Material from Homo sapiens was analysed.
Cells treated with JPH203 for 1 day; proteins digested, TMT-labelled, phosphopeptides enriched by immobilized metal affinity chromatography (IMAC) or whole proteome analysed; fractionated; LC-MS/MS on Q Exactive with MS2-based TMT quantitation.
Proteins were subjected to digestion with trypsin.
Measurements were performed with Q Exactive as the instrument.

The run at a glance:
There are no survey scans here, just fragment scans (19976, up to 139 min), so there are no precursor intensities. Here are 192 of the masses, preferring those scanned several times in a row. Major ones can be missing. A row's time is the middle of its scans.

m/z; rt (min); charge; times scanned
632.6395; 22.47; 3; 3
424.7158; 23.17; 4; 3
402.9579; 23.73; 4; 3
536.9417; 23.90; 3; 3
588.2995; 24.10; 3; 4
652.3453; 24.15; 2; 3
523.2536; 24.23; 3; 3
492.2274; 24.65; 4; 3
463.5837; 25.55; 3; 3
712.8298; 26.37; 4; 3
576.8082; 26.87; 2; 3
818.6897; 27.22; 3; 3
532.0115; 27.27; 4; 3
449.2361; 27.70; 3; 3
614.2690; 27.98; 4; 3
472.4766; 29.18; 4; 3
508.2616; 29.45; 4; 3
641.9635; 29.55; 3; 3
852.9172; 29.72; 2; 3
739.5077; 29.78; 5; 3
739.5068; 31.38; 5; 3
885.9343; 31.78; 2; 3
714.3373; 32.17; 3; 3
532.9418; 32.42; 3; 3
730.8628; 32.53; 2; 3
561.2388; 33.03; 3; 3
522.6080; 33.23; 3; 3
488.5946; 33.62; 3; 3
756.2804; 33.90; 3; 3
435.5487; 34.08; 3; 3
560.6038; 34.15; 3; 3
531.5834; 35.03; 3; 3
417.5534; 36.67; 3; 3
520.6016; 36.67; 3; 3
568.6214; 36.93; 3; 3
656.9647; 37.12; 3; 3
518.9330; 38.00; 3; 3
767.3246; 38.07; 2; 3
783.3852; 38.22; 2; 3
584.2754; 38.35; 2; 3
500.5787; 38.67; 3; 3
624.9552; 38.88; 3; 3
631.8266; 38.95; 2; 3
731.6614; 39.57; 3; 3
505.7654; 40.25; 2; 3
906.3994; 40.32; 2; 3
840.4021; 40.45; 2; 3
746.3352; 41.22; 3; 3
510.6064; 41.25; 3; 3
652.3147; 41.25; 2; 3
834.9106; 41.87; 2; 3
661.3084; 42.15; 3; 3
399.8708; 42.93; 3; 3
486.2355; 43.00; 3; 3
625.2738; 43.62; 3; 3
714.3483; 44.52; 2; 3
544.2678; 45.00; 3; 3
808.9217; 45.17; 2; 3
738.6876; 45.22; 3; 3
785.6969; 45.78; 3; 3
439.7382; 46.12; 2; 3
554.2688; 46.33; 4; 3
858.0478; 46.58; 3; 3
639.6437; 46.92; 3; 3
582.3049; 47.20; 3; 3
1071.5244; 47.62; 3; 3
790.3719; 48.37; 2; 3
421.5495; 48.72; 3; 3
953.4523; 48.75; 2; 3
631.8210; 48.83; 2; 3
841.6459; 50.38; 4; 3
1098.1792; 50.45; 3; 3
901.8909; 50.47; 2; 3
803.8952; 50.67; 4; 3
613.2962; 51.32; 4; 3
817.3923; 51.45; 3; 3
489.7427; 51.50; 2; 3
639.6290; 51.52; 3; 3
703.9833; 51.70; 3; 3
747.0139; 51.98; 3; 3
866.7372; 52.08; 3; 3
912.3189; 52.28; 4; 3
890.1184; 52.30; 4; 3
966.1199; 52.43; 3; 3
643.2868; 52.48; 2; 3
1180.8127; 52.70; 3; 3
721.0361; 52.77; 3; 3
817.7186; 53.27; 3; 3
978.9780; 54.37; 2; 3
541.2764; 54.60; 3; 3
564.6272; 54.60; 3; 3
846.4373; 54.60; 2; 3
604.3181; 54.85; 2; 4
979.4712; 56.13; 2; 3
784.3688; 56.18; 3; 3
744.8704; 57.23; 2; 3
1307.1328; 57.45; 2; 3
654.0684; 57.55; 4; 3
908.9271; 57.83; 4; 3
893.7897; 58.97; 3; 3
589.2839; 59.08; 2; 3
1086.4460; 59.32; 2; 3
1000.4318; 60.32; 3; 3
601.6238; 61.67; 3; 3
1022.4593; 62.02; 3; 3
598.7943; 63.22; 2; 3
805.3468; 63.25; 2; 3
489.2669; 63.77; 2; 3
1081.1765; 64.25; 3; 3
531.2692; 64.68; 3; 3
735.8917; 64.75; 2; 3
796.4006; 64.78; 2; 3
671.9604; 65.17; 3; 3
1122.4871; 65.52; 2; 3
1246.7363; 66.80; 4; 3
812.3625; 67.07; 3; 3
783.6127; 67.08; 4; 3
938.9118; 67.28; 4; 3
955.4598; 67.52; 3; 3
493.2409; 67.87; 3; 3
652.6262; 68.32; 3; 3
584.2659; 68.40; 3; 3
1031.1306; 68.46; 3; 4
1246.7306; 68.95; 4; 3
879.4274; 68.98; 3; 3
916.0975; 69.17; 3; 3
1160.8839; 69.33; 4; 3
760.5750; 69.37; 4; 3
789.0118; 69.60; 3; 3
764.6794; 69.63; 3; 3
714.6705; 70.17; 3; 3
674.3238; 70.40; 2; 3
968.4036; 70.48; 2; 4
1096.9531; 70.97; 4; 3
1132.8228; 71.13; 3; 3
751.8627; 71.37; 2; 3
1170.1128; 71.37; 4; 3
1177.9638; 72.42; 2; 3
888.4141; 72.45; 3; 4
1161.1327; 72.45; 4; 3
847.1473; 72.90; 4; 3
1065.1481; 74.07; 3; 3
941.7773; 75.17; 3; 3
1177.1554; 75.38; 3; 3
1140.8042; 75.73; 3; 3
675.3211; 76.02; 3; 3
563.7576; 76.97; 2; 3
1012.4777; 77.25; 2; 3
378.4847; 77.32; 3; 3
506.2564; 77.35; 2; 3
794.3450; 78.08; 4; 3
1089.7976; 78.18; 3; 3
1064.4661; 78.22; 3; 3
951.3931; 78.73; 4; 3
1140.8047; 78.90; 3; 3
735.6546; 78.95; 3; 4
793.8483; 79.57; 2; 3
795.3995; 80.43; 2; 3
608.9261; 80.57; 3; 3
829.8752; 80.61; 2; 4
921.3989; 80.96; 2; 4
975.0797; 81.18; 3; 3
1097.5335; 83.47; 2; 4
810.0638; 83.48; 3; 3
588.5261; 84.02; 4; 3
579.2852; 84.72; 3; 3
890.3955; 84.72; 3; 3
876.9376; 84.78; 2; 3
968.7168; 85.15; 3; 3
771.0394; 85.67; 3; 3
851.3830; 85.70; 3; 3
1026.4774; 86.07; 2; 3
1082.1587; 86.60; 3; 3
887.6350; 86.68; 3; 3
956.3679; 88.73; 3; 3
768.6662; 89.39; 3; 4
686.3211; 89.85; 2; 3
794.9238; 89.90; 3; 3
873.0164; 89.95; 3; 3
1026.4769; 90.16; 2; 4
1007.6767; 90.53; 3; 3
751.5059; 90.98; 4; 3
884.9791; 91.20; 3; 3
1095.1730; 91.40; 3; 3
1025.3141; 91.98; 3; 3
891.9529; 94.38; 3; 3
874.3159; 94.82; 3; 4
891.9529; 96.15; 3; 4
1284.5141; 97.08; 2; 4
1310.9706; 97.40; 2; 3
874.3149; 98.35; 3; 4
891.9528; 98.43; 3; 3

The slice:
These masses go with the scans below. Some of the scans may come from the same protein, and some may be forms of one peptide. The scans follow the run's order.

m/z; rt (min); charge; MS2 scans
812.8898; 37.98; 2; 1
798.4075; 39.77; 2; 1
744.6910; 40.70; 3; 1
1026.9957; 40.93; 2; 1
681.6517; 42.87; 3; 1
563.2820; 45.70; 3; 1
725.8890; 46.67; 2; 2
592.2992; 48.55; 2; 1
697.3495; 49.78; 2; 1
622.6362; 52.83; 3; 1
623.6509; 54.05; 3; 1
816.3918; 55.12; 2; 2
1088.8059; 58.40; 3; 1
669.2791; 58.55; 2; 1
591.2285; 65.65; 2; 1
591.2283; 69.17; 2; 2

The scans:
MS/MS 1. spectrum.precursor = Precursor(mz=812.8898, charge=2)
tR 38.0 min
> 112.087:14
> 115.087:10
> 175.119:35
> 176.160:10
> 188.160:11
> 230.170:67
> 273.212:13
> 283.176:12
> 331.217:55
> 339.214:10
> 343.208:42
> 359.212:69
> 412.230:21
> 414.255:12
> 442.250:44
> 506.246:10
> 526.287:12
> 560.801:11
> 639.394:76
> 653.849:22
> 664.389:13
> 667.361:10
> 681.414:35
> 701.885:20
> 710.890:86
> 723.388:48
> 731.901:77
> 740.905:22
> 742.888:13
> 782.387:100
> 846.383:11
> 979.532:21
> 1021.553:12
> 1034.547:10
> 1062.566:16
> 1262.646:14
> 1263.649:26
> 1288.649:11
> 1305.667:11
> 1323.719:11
Peak identities:
175.119 y1
343.208 y3
359.212 b1
506.246 b2
846.383 b5
412.230 y4-H3PO4
681.414 y6-H3PO4
1021.553 y9-H3PO4
442.250 b2-CH4SO
667.361 b4-CH4SO
782.387 b5-CH4SO
331.217 a1
112.087 imm(R-NH3)
230.170 cleaved tag
Suggested sequence: [TMT6plex]-EM[Oxidation]PQDLRS[Phospho]PAR (99%)

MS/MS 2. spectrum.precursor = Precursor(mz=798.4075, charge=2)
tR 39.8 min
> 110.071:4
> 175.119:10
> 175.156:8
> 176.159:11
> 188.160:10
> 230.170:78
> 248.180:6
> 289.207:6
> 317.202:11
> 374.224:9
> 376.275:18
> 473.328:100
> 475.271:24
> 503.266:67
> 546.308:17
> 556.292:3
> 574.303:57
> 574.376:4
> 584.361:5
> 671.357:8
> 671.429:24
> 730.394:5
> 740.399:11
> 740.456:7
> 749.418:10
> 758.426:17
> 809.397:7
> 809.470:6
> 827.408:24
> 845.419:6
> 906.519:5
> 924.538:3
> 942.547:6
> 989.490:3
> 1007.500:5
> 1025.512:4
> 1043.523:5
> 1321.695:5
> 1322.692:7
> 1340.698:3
Peak identities:
376.275 y1
473.328 y2
574.376 y3
671.429 y4
317.202 b1
374.224 b2
503.266 b3
574.303 b4
671.357 b5
740.456 y5-H3PO4
924.538 y7-H3PO4
556.292 b4-H2O
827.408 b7-H3PO4
1025.512 b9-H3PO4
289.207 a1
475.271 a3
546.308 a4
749.418 parent-H3PO4²⁺
230.170 cleaved tag
Suggested sequence: [TMT6plex]-SGEAPSS[Phospho]PTPK[TMT6plex] (90%); [TMT6plex]-SGEAPS[Phospho]SPTPK[TMT6plex] (5%)
Same sequence; the site is what is uncertain.

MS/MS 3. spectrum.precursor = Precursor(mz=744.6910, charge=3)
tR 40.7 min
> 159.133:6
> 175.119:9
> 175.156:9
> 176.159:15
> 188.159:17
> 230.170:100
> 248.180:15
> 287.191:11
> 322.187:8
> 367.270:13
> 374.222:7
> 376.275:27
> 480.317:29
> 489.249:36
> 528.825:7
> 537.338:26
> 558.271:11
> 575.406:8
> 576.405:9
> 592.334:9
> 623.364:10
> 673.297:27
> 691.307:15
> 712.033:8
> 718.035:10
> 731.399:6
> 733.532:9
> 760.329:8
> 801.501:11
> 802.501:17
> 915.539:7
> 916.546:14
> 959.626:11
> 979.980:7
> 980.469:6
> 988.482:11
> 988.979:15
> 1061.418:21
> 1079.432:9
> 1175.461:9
Peak identities:
376.275 y1
733.532 y2
367.270 y2²⁺
959.626 y4
480.317 y4²⁺
537.338 y5²⁺
623.364 y7²⁺
287.191 b1
374.222 b2
489.249 b3
691.307 b5
528.825 y5-NH3²⁺
558.271 b4-H2O
673.297 b5-H2O
760.329 b6-H3PO4
1061.418 b9-H3PO4
1175.461 b10-H3PO4
712.033 parent-H3PO4³⁺
230.170 cleaved tag
Suggested sequence: [TMT6plex]-GSDSDS[Phospho]EGDNPEK[TMT6plex]K[TMT6plex] (65%); [TMT6plex]-GSDS[Phospho]DSEGDNPEK[TMT6plex]K[TMT6plex] (30%)
Same sequence; the site is what is uncertain.

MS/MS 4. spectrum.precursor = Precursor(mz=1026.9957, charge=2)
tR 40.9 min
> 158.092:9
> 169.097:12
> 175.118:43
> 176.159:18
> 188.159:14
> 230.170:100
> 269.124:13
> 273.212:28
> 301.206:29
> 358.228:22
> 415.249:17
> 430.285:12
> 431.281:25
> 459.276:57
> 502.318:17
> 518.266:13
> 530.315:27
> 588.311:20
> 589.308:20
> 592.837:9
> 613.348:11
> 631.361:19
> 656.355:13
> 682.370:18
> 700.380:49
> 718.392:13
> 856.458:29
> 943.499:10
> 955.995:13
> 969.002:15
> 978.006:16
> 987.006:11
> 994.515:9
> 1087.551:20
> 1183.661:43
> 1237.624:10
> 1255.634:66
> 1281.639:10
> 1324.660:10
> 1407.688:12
Peak identities:
175.118 y1
518.266 y5
589.308 y6
856.458 y9
943.499 y10
1087.551 y12
1255.634 y14
301.206 b1
358.228 b2
459.276 b3
530.315 b4
631.361 b5
158.092 y1-NH3
1237.624 y14-H2O
1324.660 y15-H3PO4
613.348 b5-H2O
700.380 b6-H3PO4
273.212 a1
431.281 a3
502.318 a4
978.006 parent-H3PO4²⁺
169.097 internal-PA
230.170 cleaved tag
Suggested sequence: [TMT6plex]-AGTATS[Phospho]PAGSSPAVAGGTQR (90%); [TMT6plex]-AGTATSPAGSS[Phospho]PAVAGGTQR (5%)
Same sequence; the site is what is uncertain.

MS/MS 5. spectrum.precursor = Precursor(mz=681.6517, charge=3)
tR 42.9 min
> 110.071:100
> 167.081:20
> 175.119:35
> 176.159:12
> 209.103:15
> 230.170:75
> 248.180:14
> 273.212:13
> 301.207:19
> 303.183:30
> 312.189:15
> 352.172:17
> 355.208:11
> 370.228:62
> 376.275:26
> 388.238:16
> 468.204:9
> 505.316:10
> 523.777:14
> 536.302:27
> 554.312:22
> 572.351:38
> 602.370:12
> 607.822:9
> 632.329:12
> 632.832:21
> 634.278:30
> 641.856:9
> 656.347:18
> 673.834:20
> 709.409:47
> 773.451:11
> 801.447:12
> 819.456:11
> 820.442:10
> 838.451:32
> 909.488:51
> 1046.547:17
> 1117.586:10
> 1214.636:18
Peak identities:
175.119 y1
572.351 y6
709.409 y7
355.208 y7²⁺
838.451 y8
909.488 y9
1046.547 y10
523.777 y10²⁺
1117.586 y11
1214.636 y12
607.822 y12²⁺
656.347 y13²⁺
301.207 b1
468.204 b2
820.442 y8-H2O
370.228 b2-H3PO4
634.278 b4-H3PO4
273.212 a1
209.103 internal-AH
110.071 imm(H)
230.170 cleaved tag
Suggested sequence: [TMT6plex]-AS[Phospho]PS[Phospho]PPAHAEHGGVLAR (99%)

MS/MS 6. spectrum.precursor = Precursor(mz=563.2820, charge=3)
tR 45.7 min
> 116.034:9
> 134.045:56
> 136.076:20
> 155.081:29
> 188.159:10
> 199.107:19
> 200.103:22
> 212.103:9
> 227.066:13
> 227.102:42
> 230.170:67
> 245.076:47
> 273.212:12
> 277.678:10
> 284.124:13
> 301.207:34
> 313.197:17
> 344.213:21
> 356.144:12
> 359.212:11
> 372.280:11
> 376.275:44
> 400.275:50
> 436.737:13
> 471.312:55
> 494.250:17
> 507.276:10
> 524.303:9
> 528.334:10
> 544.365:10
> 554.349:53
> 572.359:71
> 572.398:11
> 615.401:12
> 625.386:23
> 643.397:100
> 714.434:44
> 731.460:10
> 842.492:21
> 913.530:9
Peak identities:
134.045 y1
301.207 b1
400.275 b2
471.312 b3
572.359 b4
643.397 b5
714.434 b6
842.492 b7
913.530 b8
116.034 y1-H2O
245.076 y2-H2O
554.349 b4-H2O
625.386 b5-H2O
273.212 a1
372.280 a2
544.365 a4
615.401 a5
155.081 internal-GP
199.107 internal-PE-CO
200.103 internal-AQ
227.102 internal-PE
284.124 internal-GPE
356.144 internal-PEE
230.170 cleaved tag
Suggested sequence: [TMT6plex]-AVATAAQAQTGPEED (99%)

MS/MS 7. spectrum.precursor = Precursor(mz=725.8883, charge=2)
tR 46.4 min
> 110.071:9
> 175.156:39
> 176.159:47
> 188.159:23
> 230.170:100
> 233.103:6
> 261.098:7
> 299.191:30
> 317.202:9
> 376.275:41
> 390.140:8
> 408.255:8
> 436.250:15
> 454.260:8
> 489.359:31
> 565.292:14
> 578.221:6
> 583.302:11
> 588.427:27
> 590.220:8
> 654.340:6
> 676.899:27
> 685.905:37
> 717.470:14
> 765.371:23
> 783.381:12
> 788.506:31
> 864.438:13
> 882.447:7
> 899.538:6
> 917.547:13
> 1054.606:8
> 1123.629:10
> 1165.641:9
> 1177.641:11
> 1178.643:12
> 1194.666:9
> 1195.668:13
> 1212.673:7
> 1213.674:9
Peak identities:
376.275 y1
489.359 y2
588.427 y3
717.470 y4
788.506 y5
917.547 y6
1054.606 y7
899.538 y6-H2O
436.250 b2-H3PO4
565.292 b3-H3PO4
765.371 b5-H3PO4
864.438 b6-H3PO4
676.899 parent-H3PO4²⁺
110.071 imm(H)
230.170 cleaved tag
Suggested sequence: [TMT6plex]-S[Phospho]HEAEVLK[TMT6plex] (99%)

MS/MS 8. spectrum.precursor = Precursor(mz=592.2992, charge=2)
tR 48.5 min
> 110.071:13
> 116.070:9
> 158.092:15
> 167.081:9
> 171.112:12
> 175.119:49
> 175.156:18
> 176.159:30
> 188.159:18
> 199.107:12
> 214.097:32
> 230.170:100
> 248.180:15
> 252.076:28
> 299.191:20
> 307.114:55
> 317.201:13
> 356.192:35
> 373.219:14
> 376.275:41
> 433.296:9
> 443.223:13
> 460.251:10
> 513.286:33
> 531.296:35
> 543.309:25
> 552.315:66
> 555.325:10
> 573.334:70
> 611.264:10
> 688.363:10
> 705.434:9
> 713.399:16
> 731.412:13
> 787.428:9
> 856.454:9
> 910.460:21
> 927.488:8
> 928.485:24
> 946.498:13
Peak identities:
175.119 y1
373.219 y3
460.251 y4
573.334 y5
688.363 y6
787.428 y7
611.264 b3
158.092 y1-NH3
356.192 y3-NH3
443.223 y4-NH3
555.325 y5-H2O
513.286 b3-H3PO4
713.399 b5-H3PO4
543.309 parent-H3PO4²⁺
230.170 cleaved tag
Suggested sequence: [TMT6plex]-S[Phospho]VDISPTR (99%)

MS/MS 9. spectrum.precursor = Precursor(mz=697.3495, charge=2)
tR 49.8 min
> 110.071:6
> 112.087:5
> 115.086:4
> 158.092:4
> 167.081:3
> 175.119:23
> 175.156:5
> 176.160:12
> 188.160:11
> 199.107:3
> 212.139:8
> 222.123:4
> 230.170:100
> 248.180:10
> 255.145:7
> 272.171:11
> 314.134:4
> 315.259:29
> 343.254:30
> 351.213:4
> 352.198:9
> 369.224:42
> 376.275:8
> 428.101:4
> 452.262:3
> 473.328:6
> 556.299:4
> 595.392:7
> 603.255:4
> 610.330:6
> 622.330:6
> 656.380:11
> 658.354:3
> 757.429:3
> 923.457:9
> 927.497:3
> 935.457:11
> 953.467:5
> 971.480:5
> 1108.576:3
Peak identities:
175.119 y1
272.171 y2
369.224 y3
343.254 b1
656.380 b4
757.429 b5
158.092 y1-NH3
255.145 y2-NH3
351.213 y3-H2O
352.198 y3-NH3
452.262 y4-H3PO4
953.467 y9-H3PO4
927.497 b7-H3PO4
315.259 a1
199.107 internal-PT
314.134 internal-PTD
112.087 imm(R-NH3)
230.170 cleaved tag
Suggested sequence: [TMT6plex]-IPTDTST[Phospho]PPR (95%); [TMT6plex]-IPTDTS[Phospho]TPPR (5%)
Same sequence; the site is what is uncertain.

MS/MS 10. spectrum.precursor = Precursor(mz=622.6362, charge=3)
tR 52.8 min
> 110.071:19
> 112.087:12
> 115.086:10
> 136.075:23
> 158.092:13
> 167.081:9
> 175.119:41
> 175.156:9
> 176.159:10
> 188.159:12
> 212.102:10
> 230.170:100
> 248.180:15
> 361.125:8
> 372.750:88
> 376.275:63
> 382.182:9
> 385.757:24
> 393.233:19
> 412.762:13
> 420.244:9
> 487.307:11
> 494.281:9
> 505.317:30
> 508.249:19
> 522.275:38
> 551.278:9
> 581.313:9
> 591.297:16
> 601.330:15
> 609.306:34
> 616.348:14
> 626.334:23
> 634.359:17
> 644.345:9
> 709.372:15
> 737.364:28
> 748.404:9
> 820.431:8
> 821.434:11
Peak identities:
376.275 y1
505.317 y2
634.359 y3
748.404 y4
393.233 b1
522.275 b2
609.306 b3
737.364 b4
487.307 y2-H2O
616.348 y3-H2O
591.297 b3-H2O
494.281 a2
581.313 a3
709.372 a4
136.075 imm(Y)
230.170 cleaved tag
Suggested sequence: [TMT6plex]-YESQLS[Phospho]TNEEK[TMT6plex] (65%); [TMT6plex]-YESQLST[Phospho]NEEK[TMT6plex] (30%)
Same sequence; the site is what is uncertain.

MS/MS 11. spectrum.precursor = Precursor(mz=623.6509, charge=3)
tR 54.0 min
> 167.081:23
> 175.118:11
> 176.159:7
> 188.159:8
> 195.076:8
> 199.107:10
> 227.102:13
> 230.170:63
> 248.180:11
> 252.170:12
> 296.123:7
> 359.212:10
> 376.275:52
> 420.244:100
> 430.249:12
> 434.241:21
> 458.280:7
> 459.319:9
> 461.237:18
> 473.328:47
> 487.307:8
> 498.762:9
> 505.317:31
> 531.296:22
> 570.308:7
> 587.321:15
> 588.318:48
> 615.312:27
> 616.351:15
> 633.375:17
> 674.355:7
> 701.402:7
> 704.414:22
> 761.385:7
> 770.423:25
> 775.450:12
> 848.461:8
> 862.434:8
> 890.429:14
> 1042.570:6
Peak identities:
376.275 y1
473.328 y2
458.280 b2
587.321 b3
674.355 b4
761.385 b5
890.429 b6
862.434 a6
230.170 cleaved tag
Suggested sequence: [TMT6plex]-VEESSEIS[Phospho]PEPK[TMT6plex] (99%)

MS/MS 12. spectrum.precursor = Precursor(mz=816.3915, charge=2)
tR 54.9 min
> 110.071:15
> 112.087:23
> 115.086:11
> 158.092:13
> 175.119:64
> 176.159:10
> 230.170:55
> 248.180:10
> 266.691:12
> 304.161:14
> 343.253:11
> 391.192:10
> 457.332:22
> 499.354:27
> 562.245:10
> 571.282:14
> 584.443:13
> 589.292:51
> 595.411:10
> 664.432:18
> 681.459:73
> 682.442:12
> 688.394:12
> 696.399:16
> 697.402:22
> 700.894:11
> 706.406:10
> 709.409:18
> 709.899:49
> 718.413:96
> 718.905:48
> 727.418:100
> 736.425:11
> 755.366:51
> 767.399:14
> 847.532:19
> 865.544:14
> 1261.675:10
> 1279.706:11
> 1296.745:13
Peak identities: none made
Suggested sequence: unknown

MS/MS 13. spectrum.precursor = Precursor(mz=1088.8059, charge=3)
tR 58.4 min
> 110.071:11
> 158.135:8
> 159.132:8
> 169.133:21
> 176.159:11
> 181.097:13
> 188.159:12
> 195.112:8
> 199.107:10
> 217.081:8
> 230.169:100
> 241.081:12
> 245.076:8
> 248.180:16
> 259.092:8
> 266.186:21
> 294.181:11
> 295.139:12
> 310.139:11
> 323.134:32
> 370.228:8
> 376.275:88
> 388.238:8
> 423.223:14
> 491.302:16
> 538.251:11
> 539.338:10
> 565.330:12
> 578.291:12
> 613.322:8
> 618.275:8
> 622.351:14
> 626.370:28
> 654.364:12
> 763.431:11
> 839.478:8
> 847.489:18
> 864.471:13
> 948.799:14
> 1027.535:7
Peak identities: none made
Suggested sequence: no peptide assigned

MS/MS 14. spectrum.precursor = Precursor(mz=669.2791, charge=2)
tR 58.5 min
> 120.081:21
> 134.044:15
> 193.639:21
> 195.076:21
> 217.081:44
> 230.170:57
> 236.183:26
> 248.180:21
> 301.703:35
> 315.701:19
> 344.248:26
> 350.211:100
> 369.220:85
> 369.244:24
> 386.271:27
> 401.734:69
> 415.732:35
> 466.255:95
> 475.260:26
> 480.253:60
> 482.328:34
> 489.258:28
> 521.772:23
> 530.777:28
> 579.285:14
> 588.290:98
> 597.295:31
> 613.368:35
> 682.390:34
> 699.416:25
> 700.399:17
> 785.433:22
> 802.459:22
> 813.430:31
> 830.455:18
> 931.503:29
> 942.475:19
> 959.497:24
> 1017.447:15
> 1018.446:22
Peak identities:
134.044 y1
386.271 b1
217.081 y2-CH4SO
482.328 b2-NH3
613.368 b3-NH3
699.416 b4-H3PO4
350.211 b4-H3PO4²⁺
830.455 b5-H3PO4
415.732 b5-H3PO4²⁺
959.497 b6-H3PO4
480.253 b6-H3PO4²⁺
230.170 cleaved tag
Suggested sequence: [TMT6plex]-RLMS[Phospho]MEM[Oxidation]D (99%)

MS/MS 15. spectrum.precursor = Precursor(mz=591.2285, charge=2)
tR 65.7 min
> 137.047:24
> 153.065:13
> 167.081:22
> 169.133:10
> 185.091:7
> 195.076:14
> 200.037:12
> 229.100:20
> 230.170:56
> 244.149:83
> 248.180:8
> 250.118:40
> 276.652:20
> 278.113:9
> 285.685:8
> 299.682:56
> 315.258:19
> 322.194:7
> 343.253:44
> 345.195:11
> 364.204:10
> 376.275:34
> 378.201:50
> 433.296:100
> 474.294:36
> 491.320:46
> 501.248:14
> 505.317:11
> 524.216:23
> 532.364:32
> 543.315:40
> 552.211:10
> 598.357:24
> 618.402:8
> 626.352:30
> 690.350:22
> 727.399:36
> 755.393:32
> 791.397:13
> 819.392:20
Peak identities:
343.253 b1
474.294 b2
543.315 b3-H3PO4
690.350 b4-H3PO4
819.392 b5-H3PO4
315.258 a1
230.170 cleaved tag
Suggested sequence: [TMT6plex]-LMS[Phospho]M[Oxidation]EMD (99%)

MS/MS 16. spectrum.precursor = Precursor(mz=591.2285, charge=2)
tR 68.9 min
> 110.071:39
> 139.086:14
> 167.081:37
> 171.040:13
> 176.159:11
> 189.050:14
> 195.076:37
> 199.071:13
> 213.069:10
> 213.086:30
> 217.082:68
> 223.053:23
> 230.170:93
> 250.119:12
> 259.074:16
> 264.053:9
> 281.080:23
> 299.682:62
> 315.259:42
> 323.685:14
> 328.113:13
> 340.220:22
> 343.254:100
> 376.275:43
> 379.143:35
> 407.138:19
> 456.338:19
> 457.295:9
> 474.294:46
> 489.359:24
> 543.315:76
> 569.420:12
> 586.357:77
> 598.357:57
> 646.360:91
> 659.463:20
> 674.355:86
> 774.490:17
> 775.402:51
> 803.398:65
Peak identities:
281.080 y2
343.254 b1
474.294 b2
217.082 y2-CH4SO
543.315 b3-H3PO4
674.355 b4-H3PO4
803.398 b5-H3PO4
315.259 a1
230.170 cleaved tag
Suggested sequence: [TMT6plex]-LMS[Phospho]MEM[Oxidation]D (99%)

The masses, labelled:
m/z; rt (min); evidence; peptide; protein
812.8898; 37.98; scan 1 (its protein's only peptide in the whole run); [TMT6plex]-EM[Oxidation]PQDLRS[Phospho]PAR; SGTA (rests on one peptide)
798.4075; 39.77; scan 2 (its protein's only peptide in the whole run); [TMT6plex]-SGEAPSS[Phospho]PTPK[TMT6plex] (site uncertain); LIG3 (rests on one peptide)
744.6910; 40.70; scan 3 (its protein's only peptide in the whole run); [TMT6plex]-GSDSDS[Phospho]EGDNPEK[TMT6plex]K[TMT6plex] (site uncertain); VPS4A (rests on one peptide)
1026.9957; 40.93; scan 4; [TMT6plex]-AGTATS[Phospho]PAGSSPAVAGGTQR (site uncertain); TCOF1
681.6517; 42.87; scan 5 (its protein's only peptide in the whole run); [TMT6plex]-AS[Phospho]PS[Phospho]PPAHAEHGGVLAR; ULK1 (rests on one peptide)
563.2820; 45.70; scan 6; [TMT6plex]-AVATAAQAQTGPEED; TCOF1
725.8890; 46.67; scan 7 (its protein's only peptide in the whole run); [TMT6plex]-S[Phospho]HEAEVLK[TMT6plex]; STMN1 (rests on one peptide)
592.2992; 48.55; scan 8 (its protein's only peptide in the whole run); [TMT6plex]-S[Phospho]VDISPTR; FRMD4A (rests on one peptide)
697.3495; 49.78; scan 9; [TMT6plex]-IPTDTST[Phospho]PPR (site uncertain); CLOCK
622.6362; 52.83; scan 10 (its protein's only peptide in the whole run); [TMT6plex]-YESQLS[Phospho]TNEEK[TMT6plex] (site uncertain); SLC39A6 (rests on one peptide)
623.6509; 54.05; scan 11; [TMT6plex]-VEESSEIS[Phospho]PEPK[TMT6plex]; USP1
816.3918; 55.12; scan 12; unknown; -
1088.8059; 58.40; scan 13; unknown; -
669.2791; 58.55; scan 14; [TMT6plex]-RLMS[Phospho]MEM[Oxidation]D; PTGFRN
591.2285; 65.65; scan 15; [TMT6plex]-LMS[Phospho]M[Oxidation]EMD; PTGFRN
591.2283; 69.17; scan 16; [TMT6plex]-LMS[Phospho]MEM[Oxidation]D; PTGFRN

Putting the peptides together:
- Scans 4 and 6: 2 peptides of Treacle protein (TCOF1, Q13428). These scans cover residues 669-688 and 853-867 of its 1488 residues.
- Scans 14, 15 and 16: 2 peptides of Prostaglandin F2 receptor negative regulator (PTGFRN, Q9P2B2). These scans cover residues 872-879 of its 879 residues.